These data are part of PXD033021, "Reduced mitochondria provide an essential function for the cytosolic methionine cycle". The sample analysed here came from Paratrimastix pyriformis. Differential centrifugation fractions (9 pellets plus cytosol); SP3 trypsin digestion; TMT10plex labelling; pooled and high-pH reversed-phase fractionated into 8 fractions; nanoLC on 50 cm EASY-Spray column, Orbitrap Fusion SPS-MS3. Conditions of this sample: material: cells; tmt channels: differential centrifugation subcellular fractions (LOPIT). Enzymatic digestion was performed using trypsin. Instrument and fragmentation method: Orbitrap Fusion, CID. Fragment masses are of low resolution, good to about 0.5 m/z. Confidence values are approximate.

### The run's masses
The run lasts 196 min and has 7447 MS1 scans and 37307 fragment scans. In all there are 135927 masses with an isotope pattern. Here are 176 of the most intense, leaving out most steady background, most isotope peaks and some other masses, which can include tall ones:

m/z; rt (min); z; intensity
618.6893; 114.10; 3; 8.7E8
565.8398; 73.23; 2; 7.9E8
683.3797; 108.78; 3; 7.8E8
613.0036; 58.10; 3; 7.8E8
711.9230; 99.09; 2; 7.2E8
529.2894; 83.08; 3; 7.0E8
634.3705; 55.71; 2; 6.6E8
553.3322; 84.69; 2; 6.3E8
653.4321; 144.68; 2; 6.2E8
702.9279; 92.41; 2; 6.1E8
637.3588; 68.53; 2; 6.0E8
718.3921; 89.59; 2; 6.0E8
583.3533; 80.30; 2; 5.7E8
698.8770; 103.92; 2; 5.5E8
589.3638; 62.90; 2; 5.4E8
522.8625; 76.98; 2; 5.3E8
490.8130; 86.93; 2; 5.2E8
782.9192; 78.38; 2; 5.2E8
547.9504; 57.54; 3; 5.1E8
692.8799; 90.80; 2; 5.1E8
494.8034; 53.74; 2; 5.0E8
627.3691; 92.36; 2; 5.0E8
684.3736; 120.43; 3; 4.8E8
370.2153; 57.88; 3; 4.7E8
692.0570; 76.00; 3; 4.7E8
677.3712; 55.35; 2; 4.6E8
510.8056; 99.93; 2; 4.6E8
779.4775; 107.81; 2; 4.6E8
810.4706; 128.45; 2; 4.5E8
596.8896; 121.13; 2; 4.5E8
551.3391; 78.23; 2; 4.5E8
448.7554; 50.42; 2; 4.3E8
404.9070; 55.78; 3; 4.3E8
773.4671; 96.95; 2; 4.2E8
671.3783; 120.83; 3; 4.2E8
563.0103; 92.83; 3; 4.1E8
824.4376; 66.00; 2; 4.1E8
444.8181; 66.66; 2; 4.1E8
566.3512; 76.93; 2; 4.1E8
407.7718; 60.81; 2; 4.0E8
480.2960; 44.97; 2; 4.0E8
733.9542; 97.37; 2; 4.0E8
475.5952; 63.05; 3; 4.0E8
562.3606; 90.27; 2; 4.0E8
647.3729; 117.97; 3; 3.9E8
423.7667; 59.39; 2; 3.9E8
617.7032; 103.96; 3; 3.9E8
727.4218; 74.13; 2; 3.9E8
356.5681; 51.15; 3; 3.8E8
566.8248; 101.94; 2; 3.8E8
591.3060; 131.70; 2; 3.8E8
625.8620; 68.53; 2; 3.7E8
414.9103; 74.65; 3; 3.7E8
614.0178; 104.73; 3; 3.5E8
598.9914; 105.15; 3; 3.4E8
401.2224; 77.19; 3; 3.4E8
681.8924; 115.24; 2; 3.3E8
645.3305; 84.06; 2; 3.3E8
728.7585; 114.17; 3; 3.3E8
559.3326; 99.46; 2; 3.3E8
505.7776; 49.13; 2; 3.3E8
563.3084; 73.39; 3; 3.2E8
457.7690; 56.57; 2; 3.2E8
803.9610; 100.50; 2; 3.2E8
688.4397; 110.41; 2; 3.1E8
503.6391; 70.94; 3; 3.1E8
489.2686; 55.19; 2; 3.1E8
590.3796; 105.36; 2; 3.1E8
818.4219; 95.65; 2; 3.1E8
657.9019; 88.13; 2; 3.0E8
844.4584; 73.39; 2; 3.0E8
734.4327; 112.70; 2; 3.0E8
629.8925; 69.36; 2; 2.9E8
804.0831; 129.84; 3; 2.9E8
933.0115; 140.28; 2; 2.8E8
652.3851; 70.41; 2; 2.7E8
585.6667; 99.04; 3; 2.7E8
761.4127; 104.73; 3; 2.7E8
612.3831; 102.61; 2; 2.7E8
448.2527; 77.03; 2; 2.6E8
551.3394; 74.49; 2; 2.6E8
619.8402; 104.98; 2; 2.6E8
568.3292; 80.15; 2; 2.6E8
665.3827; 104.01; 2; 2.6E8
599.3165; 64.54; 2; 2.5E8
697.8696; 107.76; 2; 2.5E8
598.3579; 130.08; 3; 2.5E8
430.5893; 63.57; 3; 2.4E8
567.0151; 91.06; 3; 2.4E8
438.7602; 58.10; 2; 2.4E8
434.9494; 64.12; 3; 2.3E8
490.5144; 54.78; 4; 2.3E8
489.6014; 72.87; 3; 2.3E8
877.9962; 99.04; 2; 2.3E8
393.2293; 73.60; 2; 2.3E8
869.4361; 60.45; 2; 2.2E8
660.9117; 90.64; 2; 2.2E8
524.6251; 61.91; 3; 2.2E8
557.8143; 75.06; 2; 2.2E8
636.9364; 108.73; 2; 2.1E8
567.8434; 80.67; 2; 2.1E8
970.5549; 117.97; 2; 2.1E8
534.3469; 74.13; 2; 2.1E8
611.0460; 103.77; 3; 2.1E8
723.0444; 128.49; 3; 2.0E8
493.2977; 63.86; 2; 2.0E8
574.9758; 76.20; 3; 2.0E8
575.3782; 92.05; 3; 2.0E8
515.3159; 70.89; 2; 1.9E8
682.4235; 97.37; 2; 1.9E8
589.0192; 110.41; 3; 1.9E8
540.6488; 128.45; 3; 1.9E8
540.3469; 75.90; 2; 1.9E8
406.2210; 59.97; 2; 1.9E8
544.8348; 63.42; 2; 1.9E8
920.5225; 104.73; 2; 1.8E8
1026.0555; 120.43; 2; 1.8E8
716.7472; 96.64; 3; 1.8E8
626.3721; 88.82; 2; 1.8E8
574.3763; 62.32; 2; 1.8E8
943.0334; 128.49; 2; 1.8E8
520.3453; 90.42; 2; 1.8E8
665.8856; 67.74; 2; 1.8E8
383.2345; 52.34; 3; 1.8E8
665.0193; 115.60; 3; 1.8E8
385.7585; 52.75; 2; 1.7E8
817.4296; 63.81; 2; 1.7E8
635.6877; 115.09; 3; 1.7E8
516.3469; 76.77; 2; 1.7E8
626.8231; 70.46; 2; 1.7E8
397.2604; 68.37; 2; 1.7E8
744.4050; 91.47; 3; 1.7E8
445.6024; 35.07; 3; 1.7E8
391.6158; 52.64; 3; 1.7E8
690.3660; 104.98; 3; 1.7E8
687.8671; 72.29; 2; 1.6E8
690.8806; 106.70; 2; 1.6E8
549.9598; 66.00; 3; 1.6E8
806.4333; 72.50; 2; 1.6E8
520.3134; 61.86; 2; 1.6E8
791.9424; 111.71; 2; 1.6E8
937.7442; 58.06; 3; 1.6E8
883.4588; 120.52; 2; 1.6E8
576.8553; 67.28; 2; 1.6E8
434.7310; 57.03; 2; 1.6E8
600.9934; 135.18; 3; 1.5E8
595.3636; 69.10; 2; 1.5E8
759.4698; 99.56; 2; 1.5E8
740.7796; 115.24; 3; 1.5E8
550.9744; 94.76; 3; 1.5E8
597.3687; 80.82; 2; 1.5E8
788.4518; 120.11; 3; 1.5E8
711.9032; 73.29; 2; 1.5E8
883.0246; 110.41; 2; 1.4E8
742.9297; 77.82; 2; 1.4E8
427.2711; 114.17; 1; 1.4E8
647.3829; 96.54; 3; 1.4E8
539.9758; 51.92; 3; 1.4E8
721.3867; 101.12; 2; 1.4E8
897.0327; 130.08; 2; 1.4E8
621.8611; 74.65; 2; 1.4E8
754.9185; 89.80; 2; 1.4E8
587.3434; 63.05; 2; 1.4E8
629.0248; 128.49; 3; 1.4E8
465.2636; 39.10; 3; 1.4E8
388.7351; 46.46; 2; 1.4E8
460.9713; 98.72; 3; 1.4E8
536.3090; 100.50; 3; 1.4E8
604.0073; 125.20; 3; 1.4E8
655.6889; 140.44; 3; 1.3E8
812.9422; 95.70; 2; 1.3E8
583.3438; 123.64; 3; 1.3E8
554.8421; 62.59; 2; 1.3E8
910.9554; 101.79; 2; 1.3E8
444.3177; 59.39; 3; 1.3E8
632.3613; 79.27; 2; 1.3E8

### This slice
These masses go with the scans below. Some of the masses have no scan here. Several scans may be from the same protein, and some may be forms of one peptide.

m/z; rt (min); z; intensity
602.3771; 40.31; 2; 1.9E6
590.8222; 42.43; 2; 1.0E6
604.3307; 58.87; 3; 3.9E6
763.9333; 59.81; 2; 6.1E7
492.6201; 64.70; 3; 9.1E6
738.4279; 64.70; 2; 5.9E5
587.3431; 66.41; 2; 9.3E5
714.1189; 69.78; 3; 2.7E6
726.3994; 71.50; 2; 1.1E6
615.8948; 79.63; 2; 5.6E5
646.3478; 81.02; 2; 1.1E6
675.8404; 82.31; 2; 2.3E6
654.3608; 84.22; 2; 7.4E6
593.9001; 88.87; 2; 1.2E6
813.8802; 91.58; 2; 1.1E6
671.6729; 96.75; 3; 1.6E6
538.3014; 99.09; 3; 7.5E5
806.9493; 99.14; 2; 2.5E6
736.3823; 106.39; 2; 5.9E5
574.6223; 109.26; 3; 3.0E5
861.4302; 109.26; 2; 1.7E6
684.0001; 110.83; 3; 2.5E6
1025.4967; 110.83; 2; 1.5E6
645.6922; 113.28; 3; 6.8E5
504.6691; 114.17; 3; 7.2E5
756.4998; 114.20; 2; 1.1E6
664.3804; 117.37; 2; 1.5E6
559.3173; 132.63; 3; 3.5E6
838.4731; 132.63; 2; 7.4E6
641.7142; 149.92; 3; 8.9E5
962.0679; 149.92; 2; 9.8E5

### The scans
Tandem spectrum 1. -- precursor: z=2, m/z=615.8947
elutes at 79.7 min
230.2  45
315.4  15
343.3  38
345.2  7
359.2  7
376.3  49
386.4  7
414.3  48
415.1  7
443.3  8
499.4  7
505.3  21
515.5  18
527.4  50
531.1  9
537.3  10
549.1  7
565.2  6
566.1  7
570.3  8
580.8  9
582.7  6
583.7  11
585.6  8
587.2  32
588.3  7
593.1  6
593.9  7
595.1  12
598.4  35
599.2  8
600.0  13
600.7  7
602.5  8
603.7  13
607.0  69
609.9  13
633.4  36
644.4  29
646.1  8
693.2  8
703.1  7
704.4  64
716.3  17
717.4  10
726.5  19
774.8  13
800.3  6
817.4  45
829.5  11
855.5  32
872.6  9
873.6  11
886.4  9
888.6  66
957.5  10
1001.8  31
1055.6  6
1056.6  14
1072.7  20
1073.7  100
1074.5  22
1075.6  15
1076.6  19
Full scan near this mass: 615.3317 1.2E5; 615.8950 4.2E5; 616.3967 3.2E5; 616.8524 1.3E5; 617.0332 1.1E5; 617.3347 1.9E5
Proposed sequence: (tmt)-LALAQEK(tmt)
Confidence in the match: very high
Annotation: y1 376.3, y2 505.3, y3 633.4, y4 704.4, y5 817.4, y6 888.6, b1 343.3, b2 414.3, b3 527.4, b4 598.4, b5 726.5, b6 855.5, y1-NH3 359.2, a1 315.4, a2 386.4, a3 499.4, a4 570.3, parent-H2O²⁺ 607.0, b2 13C 415.1, b4 13C 599.2

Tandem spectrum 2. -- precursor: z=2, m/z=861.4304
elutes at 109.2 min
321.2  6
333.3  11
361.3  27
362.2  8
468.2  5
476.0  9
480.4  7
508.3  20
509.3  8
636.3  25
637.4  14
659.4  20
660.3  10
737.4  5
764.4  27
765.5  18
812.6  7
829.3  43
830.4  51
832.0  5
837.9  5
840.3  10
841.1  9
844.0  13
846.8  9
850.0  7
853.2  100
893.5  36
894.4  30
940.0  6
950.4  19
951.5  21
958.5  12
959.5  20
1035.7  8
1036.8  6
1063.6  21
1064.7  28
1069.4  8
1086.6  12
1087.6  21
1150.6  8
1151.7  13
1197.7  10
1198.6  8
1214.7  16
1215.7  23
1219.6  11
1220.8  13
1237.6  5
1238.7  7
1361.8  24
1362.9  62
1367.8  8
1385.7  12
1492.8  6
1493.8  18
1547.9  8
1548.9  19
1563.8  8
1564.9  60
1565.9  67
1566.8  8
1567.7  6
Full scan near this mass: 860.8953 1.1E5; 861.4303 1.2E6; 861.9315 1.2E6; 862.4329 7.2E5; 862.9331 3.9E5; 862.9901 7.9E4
Proposed sequence: (tmt)-MFQQEGISSFYR
Confidence in the match: very high
Annotation: y5 659.4, y7 829.3, y8 958.5, y9 1086.6, y10 1214.7, y11 1361.8, b1 361.3, b2 508.3, b3 636.3, b4 764.4, b5 893.5, b6 950.4, b7 1063.6, b8 1150.6, b9 1237.6, b11 1547.9, y2-NH3 321.2, y3-NH3 468.2, y10-NH3 1197.7, b9-H2O 1219.6, b10-NH3 1367.8, a1 333.3, a2 480.4, b1 13C 362.2, b2 13C 509.3, y5 13C 660.3, y10-NH3 13C 1198.6

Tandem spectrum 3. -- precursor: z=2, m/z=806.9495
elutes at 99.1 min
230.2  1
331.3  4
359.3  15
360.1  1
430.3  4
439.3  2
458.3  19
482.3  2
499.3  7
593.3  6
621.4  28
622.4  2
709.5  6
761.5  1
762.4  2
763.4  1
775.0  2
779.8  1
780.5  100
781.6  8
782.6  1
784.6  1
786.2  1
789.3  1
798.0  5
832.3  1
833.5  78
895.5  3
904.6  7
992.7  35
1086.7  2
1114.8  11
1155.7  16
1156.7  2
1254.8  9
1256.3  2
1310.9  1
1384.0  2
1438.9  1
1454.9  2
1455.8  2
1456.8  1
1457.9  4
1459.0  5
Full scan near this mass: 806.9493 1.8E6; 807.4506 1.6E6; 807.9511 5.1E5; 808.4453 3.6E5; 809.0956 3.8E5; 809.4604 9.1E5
Proposed sequence: (tmt)-EVYPDAPIPVAGR
Confidence in the match: very high
Annotation: y5 499.3, y7 709.5, y8 780.5, y9 895.5, y10 992.7, y11 1155.7, y12 1254.8, b1 359.3, b2 458.3, b3 621.4, b5 833.5, b6 904.6, b8 1114.8, b10 1310.9, b12 1438.9, a1 331.3, a2 430.3, a3 593.3, a8 1086.7, parent-H2O²⁺ 798.0, b3 13C 622.4, y8 13C 781.6, y11 13C 1156.7

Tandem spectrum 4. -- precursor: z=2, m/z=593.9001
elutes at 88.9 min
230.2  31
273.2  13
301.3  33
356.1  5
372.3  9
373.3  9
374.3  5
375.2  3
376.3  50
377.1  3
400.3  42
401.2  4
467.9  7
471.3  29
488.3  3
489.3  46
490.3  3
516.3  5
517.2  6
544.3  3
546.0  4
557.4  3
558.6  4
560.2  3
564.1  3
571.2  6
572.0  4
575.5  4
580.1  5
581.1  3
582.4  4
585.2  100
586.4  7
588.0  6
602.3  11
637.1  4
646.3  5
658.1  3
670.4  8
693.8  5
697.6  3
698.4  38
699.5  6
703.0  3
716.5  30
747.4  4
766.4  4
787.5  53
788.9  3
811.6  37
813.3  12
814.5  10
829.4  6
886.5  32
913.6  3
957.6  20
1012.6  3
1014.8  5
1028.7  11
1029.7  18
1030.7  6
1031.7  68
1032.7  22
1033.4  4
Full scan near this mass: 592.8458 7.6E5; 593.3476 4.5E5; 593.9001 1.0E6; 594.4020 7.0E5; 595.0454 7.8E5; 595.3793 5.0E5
Proposed sequence: (tmt)-QIGGLIK(tmt)
Confidence in the match: high
Annotation: y1 376.3, y2 489.3, y3 602.3, y5 716.5, b2 471.3, b5 698.4, b6 811.6, a4 557.4, a5 670.4, parent-H2O²⁺ 585.2, y1 13C 377.1, y2 13C 490.3

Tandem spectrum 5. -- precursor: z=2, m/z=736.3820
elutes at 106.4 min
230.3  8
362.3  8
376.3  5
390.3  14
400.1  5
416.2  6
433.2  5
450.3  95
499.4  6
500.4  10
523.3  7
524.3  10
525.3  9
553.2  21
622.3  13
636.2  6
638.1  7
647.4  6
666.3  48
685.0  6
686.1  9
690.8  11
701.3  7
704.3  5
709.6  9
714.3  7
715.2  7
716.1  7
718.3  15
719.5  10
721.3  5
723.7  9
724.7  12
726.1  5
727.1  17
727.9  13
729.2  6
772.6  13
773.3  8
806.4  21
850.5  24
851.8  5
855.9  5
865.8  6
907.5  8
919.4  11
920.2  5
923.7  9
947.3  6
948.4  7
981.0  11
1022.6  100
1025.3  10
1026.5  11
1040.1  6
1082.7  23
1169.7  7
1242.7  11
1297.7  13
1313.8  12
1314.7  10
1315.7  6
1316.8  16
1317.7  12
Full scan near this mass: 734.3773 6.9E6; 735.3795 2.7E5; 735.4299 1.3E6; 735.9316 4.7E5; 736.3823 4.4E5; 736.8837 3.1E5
Proposed sequence: (tmt)-C(cam)YLALGDFQR
Confidence in the match: very high
Annotation: y3 450.3, y5 622.3, y7 806.4, y8 919.4, y9 1082.7, b1 390.3, b2 553.2, b3 666.3, b5 850.5, b6 907.5, b7 1022.6, b8 1169.7, b9 1297.7, y3-NH3 433.2, y6-NH3 718.3, a1 362.3, y8 13C 920.2

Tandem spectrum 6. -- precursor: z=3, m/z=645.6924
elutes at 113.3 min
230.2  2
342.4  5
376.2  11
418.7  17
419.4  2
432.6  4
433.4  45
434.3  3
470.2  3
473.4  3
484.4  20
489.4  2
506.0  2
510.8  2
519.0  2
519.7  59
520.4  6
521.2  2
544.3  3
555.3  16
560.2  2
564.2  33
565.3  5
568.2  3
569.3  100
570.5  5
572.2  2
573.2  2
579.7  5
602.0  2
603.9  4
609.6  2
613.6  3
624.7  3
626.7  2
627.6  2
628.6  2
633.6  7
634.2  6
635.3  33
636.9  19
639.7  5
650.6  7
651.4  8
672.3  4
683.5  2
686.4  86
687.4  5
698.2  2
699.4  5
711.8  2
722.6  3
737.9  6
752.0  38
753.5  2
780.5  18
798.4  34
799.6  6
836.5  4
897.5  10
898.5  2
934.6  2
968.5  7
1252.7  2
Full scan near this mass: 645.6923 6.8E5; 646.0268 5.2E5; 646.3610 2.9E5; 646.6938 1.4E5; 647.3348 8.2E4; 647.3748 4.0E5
Proposed sequence: (tmt)-LGVAEHMAVYAMGK(tmt)
Confidence in the match: very high
Annotation: y1 376.2, y2 433.4, y3 564.2, y4 635.3, y5 798.4, y6 897.5, y7 968.5, y10²⁺ 683.5, b5 699.4, b6 836.5, b6²⁺ 418.7, b7²⁺ 484.4, b8²⁺ 519.7, b9²⁺ 569.3, b11²⁺ 686.4, b12²⁺ 752.0, b13²⁺ 780.5, b8-H2O²⁺ 510.8, y2 13C 434.3, y3 13C 565.3, y5 13C 799.6, y6 13C 898.5

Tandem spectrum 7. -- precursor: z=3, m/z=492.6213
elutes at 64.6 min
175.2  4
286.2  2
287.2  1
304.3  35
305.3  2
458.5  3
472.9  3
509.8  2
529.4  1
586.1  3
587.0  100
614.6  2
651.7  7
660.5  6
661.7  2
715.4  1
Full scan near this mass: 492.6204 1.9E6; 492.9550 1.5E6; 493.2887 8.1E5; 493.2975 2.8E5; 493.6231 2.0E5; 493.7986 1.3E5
Proposed sequence: (tmt)-IDK(tmt)ELDER
Confidence in the match: very high
Annotation: y1 175.2, y2 304.3, b2 458.5, b4²⁺ 472.9, b6²⁺ 587.0, b7²⁺ 651.7

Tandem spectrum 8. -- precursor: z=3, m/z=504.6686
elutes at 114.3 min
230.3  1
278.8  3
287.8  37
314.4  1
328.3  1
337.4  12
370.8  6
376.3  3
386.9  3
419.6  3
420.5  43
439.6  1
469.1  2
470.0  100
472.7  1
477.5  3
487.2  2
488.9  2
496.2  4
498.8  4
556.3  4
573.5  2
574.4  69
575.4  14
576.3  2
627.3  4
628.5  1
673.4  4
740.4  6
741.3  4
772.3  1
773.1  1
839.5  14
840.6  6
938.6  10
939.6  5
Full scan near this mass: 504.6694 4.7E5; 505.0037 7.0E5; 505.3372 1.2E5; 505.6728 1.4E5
Proposed sequence: (tmt)-LVNAIVVPTK(tmt)
Confidence in the match: very high
Annotation: y1 376.3, y3 574.4, y3²⁺ 287.8, y4 673.4, y4²⁺ 337.4, y5²⁺ 386.9, b4 627.3, b5 740.4, b5²⁺ 370.8, b6 839.5, b6²⁺ 420.5, b7 938.6, b7²⁺ 470.0, parent-H2O³⁺ 498.8, y3 13C 575.4, b5 13C 741.3, b6 13C 840.6, b7 13C 939.6

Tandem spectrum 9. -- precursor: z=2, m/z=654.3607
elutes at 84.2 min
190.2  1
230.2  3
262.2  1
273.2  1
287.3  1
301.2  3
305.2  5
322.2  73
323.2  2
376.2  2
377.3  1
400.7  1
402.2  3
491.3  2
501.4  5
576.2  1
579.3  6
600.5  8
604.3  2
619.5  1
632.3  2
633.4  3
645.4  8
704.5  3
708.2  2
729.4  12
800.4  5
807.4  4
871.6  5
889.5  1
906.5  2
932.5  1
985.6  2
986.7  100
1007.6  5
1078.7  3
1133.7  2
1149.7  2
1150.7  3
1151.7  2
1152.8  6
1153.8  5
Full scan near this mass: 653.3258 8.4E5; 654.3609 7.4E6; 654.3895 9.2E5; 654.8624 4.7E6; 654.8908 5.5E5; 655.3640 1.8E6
Proposed sequence: (tmt)-ATVVEAADFR
Confidence in the match: very high
Annotation: y2 322.2, y5 579.3, y7 807.4, y9 1007.6, b1 301.2, b2 402.2, b3 501.4, b4 600.5, b5 729.4, b6 800.4, b7 871.6, b8 986.7, b9 1133.7, y2-NH3 305.2, parent-H2O²⁺ 645.4

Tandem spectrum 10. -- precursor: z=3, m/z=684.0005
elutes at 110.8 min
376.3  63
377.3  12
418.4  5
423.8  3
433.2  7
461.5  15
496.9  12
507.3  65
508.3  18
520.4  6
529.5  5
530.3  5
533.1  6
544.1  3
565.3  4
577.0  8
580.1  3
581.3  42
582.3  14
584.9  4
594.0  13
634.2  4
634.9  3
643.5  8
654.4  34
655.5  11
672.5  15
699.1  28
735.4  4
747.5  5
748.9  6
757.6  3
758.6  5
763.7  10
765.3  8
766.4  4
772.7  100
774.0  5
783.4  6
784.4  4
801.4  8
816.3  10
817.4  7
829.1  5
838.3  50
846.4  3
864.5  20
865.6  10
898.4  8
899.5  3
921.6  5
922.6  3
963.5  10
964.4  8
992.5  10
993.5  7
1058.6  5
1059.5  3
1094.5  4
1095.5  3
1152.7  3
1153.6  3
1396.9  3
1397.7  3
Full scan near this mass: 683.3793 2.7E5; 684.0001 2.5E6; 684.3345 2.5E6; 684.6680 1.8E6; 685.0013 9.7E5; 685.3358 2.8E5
Proposed sequence: (tmt)-GMYPSVGAC(cam)DEFMK(tmt)
Confidence in the match: very high
Annotation: y1 376.3, y2 507.3, y3 654.4, y4 783.4, y5 898.4, y6 1058.6, y7²⁺ 565.3, y8²⁺ 594.0, y9²⁺ 643.5, y11²⁺ 735.4, b3 581.3, b5 765.3, b6 864.5, b7²⁺ 461.5, b8 992.5, b8²⁺ 496.9, b9 1152.7, b11²⁺ 699.1, b12²⁺ 772.7, b13²⁺ 838.3, b6-H2O 846.4, y1 13C 377.3, y2 13C 508.3, b3 13C 582.3, y3 13C 655.5, y4 13C 784.4, b6 13C 865.6, y5 13C 899.5, b8 13C 993.5, y6 13C 1059.5

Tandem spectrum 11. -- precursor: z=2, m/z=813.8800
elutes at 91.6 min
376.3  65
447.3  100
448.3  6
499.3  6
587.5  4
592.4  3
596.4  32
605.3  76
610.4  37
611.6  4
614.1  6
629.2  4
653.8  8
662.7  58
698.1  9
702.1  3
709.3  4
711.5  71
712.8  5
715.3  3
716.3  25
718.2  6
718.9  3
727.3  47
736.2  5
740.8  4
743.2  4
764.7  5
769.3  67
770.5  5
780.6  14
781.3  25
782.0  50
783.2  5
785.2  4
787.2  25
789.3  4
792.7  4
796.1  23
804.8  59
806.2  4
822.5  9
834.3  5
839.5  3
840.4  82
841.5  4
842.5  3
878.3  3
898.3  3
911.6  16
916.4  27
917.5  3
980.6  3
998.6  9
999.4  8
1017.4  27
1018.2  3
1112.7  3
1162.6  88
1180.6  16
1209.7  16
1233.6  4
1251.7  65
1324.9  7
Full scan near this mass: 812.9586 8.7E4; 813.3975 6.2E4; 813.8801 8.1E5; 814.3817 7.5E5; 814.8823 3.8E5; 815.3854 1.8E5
Proposed sequence: (ac)-MEDPNSAETYAK(tmt)
Confidence in the match: very high
Annotation: y1 376.3, y2 447.3, y3 610.4, y4 711.5, y5 840.4, y6 911.6, y7 998.6, y8 1112.7, y9 1209.7, y9²⁺ 605.3, y10²⁺ 662.7, y11²⁺ 727.3, b5 629.2, b6 716.3, b7 787.2, b8 916.4, b9 1017.4, b10 1180.6, y3-H2O 592.4, y5-H2O 822.5, y7-H2O 980.6, b6-H2O 698.1, b7-H2O 769.3, b11-H2O 1233.6, parent-H2O²⁺ 804.8, y2 13C 448.3, y5 13C 841.5, b8 13C 917.5

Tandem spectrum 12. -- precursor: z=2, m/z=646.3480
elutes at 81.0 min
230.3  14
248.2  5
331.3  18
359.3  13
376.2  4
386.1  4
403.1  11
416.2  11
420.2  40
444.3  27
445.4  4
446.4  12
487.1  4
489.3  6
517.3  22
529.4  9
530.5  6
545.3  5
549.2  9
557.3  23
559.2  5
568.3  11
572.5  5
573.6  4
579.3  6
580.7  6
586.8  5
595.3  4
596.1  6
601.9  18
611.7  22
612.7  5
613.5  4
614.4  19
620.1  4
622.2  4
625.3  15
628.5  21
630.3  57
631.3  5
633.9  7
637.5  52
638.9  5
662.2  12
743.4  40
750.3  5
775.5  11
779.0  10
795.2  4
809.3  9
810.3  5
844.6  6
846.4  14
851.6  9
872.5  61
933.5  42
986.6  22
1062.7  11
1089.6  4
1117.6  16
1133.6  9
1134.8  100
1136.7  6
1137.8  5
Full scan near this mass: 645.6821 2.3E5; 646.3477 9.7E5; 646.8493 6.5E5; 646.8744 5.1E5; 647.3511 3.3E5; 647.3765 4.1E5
Proposed sequence: (tmt)-ESAILENMR
Confidence in the match: very high
Annotation: y3 420.2, y4 549.2, y5 662.2, y6 775.5, y7 846.4, y8 933.5, b1 359.3, b2 446.4, b3 517.3, b4 630.3, b5 743.4, b6 872.5, b7 986.6, b8 1117.6, y3-NH3 403.1, a1 331.3, a3 489.3, a6 844.6, a8 1089.6, parent-H2O²⁺ 637.5, b4 13C 631.3

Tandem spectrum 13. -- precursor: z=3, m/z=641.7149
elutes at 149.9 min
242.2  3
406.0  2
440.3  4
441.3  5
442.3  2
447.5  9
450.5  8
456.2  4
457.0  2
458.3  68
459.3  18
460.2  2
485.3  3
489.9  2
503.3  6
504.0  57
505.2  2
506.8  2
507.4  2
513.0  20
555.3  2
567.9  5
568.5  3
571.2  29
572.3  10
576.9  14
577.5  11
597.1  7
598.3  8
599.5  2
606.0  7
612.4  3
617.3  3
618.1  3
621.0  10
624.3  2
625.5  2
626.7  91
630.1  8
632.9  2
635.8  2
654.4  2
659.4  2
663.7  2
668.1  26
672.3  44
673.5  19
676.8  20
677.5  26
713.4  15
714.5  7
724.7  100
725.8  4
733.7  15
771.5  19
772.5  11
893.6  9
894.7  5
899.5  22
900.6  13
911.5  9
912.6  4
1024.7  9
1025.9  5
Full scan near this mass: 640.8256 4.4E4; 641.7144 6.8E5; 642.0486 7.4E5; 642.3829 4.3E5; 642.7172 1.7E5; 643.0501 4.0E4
Proposed sequence: (tmt)-AAIIDPTLQVTLPWR
Confidence in the match: very high
Annotation: y3 458.3, y4 571.2, y5 672.3, y6 771.5, y7 899.5, y7²⁺ 450.5, y8²⁺ 506.8, y10²⁺ 606.0, b3 485.3, b4 598.3, b5 713.4, b7 911.5, b7²⁺ 456.2, b8 1024.7, b8²⁺ 513.0, b9²⁺ 576.9, b10²⁺ 626.7, b11²⁺ 676.8, b12²⁺ 733.7, y3-H2O 440.3, b8-H2O²⁺ 504.0, b9-H2O²⁺ 567.9, b10-H2O²⁺ 617.3, b11-H2O²⁺ 668.1, b12-H2O²⁺ 724.7, y3 13C 459.3, y4 13C 572.3, b4 13C 599.5, y5 13C 673.5, b5 13C 714.5, y6 13C 772.5, y7 13C 900.6, b7 13C 912.6

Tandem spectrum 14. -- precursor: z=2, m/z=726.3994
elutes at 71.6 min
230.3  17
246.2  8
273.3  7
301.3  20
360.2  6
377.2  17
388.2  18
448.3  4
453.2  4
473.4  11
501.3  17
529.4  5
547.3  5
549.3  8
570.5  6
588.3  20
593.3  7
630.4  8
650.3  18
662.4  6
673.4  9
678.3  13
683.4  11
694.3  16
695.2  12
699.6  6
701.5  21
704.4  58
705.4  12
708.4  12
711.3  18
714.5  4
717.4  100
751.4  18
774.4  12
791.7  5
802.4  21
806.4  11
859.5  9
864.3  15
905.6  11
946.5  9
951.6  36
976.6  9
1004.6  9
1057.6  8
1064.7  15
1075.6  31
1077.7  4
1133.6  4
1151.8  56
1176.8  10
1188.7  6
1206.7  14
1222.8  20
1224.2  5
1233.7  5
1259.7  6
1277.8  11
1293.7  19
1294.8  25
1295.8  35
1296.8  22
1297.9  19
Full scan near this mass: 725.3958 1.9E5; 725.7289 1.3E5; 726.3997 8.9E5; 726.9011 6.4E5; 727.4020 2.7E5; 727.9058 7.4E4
Proposed sequence: (tmt)-ASLSLTGSETTR
Confidence in the match: very high
Annotation: y3 377.2, y5 593.3, y6 650.3, y7 751.4, y8 864.3, y9 951.6, y10 1064.7, y11 1151.8, b1 301.3, b2 388.2, b3 501.3, b4 588.3, b5 701.5, b6 802.4, b7 859.5, b8 946.5, b9 1075.6, b10 1176.8, b11 1277.8, y11-H2O 1133.6, b4-H2O 570.5, b5-H2O 683.4, b9-H2O 1057.6, b11-H2O 1259.7, a1 273.3, a3 473.4, a5 673.4, parent-H2O²⁺ 717.4

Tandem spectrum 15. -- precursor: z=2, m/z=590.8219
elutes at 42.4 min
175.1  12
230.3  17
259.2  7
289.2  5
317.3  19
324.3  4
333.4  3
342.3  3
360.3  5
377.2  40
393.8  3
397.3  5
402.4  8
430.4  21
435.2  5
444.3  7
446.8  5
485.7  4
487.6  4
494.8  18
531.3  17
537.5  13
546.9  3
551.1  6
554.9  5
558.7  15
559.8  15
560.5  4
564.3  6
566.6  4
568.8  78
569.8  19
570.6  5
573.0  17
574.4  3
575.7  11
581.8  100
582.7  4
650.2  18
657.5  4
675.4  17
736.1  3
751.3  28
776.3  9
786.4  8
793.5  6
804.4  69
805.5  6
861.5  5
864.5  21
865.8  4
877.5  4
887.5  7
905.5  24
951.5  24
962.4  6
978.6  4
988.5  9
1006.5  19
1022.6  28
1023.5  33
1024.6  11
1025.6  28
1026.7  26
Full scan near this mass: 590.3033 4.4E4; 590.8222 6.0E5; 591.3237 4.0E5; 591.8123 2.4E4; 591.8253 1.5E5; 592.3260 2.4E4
Relative to scan 14, this peptide measures about 271.15 Da lighter. The peaks in common include scan 14's y3, y6, y7 and y8. Moved by the same mass: that scan's b4 to 317.3 (b1 here), b5 to 430.4 (b2 here), b6 to 531.3 (b3 here), b8 to 675.4 (b5 here), b9 to 804.4 (b6 here).
Proposed sequence: (tmt)-SLTGSETTR
Confidence in the match: very high
Annotation: y1 175.1, y3 377.2, y6 650.2, y7 751.3, y8 864.5, b1 317.3, b2 430.4, b3 531.3, b5 675.4, b6 804.4, b7 905.5, b8 1006.5, y2-NH3 259.2, b5-H2O 657.5, b6-H2O 786.4, b7-H2O 887.5, b8-H2O 988.5, a1 289.2, a2 402.4, a7 877.5, a8 978.6, parent-H2O²⁺ 581.8, b6 13C 805.5

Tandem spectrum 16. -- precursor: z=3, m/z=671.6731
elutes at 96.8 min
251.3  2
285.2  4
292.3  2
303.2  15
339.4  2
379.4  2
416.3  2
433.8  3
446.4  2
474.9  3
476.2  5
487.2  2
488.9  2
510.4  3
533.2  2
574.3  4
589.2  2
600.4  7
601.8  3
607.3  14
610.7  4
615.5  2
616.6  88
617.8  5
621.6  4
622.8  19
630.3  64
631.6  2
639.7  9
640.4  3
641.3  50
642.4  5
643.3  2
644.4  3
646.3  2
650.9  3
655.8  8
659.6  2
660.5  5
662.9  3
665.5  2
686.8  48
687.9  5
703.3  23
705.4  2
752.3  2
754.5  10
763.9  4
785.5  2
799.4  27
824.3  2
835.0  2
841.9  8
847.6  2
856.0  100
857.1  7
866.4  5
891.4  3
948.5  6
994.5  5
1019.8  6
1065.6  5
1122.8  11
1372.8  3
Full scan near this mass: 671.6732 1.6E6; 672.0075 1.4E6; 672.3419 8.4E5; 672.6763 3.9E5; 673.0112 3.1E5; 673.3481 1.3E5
Proposed sequence: (tmt)-DASAEYQAGHIPGAIHF
Confidence in the match: very high
Annotation: y2 303.2, y4 487.2, y6 641.3, y7 754.5, y8 891.4, y8²⁺ 446.4, y9 948.5, y10²⁺ 510.4, y12²⁺ 655.8, b5 703.3, b6 866.4, b7 994.5, b8 1065.6, b9 1122.8, b10²⁺ 630.3, b11 1372.8, b11²⁺ 686.8, b13²⁺ 763.9, b15²⁺ 856.0, b16³⁺ 616.6, y2-H2O 285.2, y15²⁺ or b14²⁺ 799.4, y6 13C 642.4

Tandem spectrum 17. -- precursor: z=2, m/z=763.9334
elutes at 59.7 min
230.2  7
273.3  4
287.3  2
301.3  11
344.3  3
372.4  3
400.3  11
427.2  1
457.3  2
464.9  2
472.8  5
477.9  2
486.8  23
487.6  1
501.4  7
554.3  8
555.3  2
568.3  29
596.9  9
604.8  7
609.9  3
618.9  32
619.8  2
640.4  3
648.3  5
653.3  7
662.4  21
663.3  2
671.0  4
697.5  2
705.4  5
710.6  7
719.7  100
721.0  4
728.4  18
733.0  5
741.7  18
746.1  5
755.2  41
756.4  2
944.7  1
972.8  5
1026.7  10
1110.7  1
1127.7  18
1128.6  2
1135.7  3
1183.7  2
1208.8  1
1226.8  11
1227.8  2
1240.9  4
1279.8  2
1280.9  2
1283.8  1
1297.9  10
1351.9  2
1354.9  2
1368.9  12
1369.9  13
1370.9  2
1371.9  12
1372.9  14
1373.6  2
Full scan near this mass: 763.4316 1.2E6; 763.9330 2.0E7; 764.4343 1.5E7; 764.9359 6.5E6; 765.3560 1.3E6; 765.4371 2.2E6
Proposed sequence: no confident match

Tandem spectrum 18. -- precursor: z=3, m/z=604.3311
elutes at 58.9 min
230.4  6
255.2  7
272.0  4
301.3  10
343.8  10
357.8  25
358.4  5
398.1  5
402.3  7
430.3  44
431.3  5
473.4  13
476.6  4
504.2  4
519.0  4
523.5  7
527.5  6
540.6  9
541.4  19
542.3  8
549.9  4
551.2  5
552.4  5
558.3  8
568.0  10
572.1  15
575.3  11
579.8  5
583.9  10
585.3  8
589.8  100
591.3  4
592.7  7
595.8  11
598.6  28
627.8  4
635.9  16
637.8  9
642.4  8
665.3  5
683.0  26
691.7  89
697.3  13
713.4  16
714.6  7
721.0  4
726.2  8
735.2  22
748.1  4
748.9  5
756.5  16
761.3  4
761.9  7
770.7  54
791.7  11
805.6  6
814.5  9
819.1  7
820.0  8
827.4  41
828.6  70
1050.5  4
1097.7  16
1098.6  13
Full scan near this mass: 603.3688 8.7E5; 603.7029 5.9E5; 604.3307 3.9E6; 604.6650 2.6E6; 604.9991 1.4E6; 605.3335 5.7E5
Proposed sequence: (tmt)-AEQRPWTATPTAPR
Confidence in the match: very high
Annotation: y5 541.4, y6 642.4, y7 713.4, y8 814.5, y10 1097.7, y12²⁺ 691.7, b1 301.3, b2 430.3, b3 558.3, b9²⁺ 635.9, b11²⁺ 735.2, b12²⁺ 770.7, b13²⁺ 819.1, y2-NH3 255.2, a2 402.3, parent-H2O³⁺ 598.6, b2 13C 431.3, y5 13C 542.3

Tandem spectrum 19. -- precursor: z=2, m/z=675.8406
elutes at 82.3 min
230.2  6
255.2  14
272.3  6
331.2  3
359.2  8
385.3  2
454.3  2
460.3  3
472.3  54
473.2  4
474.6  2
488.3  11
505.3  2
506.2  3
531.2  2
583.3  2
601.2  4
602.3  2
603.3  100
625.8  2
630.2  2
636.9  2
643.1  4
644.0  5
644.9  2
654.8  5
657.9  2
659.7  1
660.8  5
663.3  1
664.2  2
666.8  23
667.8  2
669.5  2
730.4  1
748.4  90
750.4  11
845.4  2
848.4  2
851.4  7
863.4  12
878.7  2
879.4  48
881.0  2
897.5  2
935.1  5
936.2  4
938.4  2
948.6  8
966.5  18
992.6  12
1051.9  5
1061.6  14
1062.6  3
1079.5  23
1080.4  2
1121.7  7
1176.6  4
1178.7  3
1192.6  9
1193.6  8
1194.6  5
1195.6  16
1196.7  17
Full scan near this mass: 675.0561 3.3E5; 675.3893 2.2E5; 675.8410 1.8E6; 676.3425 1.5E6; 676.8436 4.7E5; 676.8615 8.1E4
Proposed sequence: (tmt)-EEDFESLPR
Confidence in the match: very high
Annotation: y2 272.3, y3 385.3, y4 472.3, y5 601.2, y6 748.4, y7 863.4, y8 992.6, b1 359.2, b2 488.3, b3 603.3, b4 750.4, b5 879.4, b6 966.5, b7 1079.5, b8 1176.6, y2-NH3 255.2, y4-H2O 454.3, b6-H2O 948.6, b7-H2O 1061.6, a1 331.2, a2 460.3, a5 851.4, parent-H2O²⁺ 666.8, y4 13C 473.2, y5 13C 602.3, b7 13C 1080.4

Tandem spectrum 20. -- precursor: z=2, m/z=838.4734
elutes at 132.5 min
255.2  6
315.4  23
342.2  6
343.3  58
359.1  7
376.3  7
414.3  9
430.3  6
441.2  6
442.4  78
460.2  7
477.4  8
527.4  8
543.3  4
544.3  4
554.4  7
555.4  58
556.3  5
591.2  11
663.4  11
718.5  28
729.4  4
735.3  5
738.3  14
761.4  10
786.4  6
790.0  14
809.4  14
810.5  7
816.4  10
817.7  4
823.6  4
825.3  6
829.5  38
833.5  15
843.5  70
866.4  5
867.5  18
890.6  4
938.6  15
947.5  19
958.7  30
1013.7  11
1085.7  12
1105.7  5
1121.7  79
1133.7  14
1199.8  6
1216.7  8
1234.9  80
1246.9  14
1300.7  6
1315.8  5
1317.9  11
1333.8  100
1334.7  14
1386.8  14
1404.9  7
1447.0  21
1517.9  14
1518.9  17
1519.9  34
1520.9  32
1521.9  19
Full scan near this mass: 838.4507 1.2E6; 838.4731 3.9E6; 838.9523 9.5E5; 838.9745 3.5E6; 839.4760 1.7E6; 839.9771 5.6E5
Proposed sequence: (tmt)-IVIYDGGWLSAPR
Confidence in the match: very high
Annotation: y4 430.3, y5 543.3, y6 729.4, y7 786.4, y8 843.5, y9 958.7, y10 1121.7, y11 1234.9, b2 442.4, b3 555.4, b4 718.5, b5 833.5, b6 890.6, b7 947.5, b8 1133.7, b9 1246.9, b11 1404.9, y2-NH3 255.2, y8-H2O 825.3, y11-H2O 1216.7, b11-H2O 1386.8, a1 315.4, a2 414.3, a3 527.4, a8 1105.7, y3 or b1 343.3, y12 or b10 1333.8, parent-H2O²⁺ 829.5, b3 13C 556.3

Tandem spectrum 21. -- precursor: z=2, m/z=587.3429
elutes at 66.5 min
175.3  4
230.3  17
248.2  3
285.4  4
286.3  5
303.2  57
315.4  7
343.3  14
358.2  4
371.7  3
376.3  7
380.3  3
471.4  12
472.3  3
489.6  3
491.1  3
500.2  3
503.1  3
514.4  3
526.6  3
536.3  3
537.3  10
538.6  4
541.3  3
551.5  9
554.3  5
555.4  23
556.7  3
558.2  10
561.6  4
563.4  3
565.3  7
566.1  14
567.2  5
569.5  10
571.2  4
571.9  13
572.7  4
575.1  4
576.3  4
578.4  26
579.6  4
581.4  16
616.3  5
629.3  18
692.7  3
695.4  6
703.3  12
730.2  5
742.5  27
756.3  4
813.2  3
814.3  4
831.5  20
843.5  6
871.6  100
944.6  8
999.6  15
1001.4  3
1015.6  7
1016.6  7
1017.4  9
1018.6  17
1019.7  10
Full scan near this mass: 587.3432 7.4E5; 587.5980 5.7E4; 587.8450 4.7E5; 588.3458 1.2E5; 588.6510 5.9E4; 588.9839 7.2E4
Proposed sequence: (tmt)-IQSALEQR
Confidence in the match: high
Annotation: y1 175.3, y2 303.2, y5 616.3, y6 703.3, y7 831.5, b1 343.3, b2 471.4, b3 558.2, b4 629.3, b5 742.5, b6 871.6, b7 999.6, b3-NH3 541.3, a6 843.5, parent-H2O²⁺ 578.4, b2 13C 472.3

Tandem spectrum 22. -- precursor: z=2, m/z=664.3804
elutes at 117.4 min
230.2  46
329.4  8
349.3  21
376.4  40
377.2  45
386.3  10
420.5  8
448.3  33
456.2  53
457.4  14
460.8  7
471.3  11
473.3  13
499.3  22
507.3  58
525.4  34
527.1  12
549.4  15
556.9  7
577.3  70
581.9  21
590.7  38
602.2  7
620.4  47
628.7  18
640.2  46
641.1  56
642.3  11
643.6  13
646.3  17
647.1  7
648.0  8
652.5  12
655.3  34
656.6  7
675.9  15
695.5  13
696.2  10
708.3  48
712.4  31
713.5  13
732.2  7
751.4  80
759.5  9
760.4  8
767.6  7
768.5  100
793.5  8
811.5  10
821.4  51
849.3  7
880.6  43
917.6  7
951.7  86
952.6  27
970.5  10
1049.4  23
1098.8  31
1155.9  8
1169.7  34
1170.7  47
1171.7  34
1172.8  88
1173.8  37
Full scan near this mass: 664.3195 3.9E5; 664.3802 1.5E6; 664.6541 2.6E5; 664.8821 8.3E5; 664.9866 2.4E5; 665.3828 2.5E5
Proposed sequence: (tmt)-FAEMLMK(tmt)
Confidence in the match: very high
Annotation: y2 507.3, y3 620.4, y4 751.4, y5 880.6, y6 951.7, b1 377.2, b2 448.3, b3 577.3, b4 708.3, b5 821.4, a1 349.3, a3 549.4, a5 793.5, y1 or y4²⁺ 376.4, parent-H2O²⁺ 655.3, y6 13C 952.6

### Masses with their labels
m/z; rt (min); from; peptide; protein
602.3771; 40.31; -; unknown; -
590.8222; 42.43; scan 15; (tmt)-SLTGSETTR; Sulfurtransferase (A0ABQ8U5C7)
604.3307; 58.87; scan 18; (tmt)-AEQRPWTATPTAPR; Sulfurtransferase (A0ABQ8U5C7)
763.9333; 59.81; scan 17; unknown; -
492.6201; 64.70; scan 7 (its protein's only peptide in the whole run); (tmt)-IDK(tmt)ELDER; Splicing factor 3B subunit 1 (A0ABQ8UF48) (rests on one peptide)
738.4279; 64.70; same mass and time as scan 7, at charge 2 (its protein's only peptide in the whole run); (tmt)-IDK(tmt)ELDER; Splicing factor 3B subunit 1 (A0ABQ8UF48) (rests on one peptide)
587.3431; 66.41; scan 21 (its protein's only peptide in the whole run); (tmt)-IQSALEQR; General transcriptional corepressor trfA (A0ABQ8UPZ8) (rests on one peptide)
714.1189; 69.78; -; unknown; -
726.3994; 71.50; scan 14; (tmt)-ASLSLTGSETTR; Sulfurtransferase (A0ABQ8U5C7)
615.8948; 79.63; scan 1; (tmt)-LALAQEK(tmt); Uncharacterized protein (A0ABQ8UQD2)
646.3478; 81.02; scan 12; (tmt)-ESAILENMR; Uncharacterized protein (A0ABQ8UQD2)
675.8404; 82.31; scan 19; (tmt)-EEDFESLPR; BRCT domain-containing protein (A0ABQ8UT53)
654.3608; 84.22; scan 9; (tmt)-ATVVEAADFR; BRCT domain-containing protein (A0ABQ8UT53)
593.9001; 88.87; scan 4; (tmt)-QIGGLIK(tmt); DnaJ subfamily C member 7 (A0ABQ8UT24)
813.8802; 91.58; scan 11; (ac)-MEDPNSAETYAK(tmt); Regulatory protein SIR2 homolog 7 (A0ABQ8UVK0)
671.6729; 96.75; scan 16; (tmt)-DASAEYQAGHIPGAIHF; Sulfurtransferase (A0ABQ8U5C7)
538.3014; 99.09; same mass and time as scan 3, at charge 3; (tmt)-EVYPDAPIPVAGR; BRCT domain-containing protein (A0ABQ8UT53)
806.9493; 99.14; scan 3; (tmt)-EVYPDAPIPVAGR; BRCT domain-containing protein (A0ABQ8UT53)
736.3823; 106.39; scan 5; (tmt)-C(cam)YLALGDFQR; DnaJ subfamily C member 7 (A0ABQ8UT24)
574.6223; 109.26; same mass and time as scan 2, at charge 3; (tmt)-MFQQEGISSFYR; Membrane carrier 3 (B0F462)
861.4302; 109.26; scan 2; (tmt)-MFQQEGISSFYR; Membrane carrier 3 (B0F462)
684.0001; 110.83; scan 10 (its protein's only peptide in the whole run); (tmt)-GMYPSVGAC(cam)DEFMK(tmt); Hydrolase (A0ABQ8UNH1) (rests on one peptide)
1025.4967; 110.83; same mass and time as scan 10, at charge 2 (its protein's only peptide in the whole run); (tmt)-GMYPSVGAC(cam)DEFMK(tmt); Hydrolase (A0ABQ8UNH1) (rests on one peptide)
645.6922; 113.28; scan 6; (tmt)-LGVAEHMAVYAMGK(tmt); Membrane carrier 3 (B0F462)
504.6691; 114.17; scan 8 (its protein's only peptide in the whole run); (tmt)-LVNAIVVPTK(tmt); Uncharacterized protein (A0ABQ8UZS9) (rests on one peptide)
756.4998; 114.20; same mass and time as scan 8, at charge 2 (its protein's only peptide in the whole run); (tmt)-LVNAIVVPTK(tmt); Uncharacterized protein (A0ABQ8UZS9) (rests on one peptide)
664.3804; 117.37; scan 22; (tmt)-FAEMLMK(tmt); Regulatory protein SIR2 homolog 7 (A0ABQ8UVK0)
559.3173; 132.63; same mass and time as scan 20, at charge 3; (tmt)-IVIYDGGWLSAPR; Sulfurtransferase (A0ABQ8U5C7)
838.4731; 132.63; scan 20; (tmt)-IVIYDGGWLSAPR; Sulfurtransferase (A0ABQ8U5C7)
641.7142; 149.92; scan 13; (tmt)-AAIIDPTLQVTLPWR; DnaJ subfamily C member 7 (A0ABQ8UT24)
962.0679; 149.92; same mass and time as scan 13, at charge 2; (tmt)-AAIIDPTLQVTLPWR; DnaJ subfamily C member 7 (A0ABQ8UT24)

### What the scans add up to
- Scans 1 and 12: 2 peptides of Uncharacterized protein (PAPYR_2490, A0ABQ8UQD2). These scans cover residues 144-150 and 283-291 of its 476 residues.
- Scans 2 and 6: 2 peptides of Membrane carrier 3 (B0F462). These scans cover residues 65-76 and 200-213 of its 338 residues.
- Scans 3, 9 and 19: 3 peptides of BRCT domain-containing protein (PAPYR_918, A0ABQ8UT53). These scans cover residues 116-128, 271-280 and 390-398 of its 436 residues.
- Scans 4, 5 and 13: 3 peptides of DnaJ subfamily C member 7 (PAPYR_2266, A0ABQ8UT24). These scans cover residues 96-105, 1346-1352 and 1498-1512 of its 1709 residues.
- Scans 11 and 22: 2 peptides of Regulatory protein SIR2 homolog 7 (PAPYR_378, A0ABQ8UVK0). These scans cover residues 1-12 and 244-250 of its 377 residues.
- Scans 14, 15, 16, 18 and 20: 5 peptides of Sulfurtransferase (PAPYR_10709, A0ABQ8U5C7). These scans cover residues 68-79, 185-201, 238-250 and 274-287 of its 530 residues.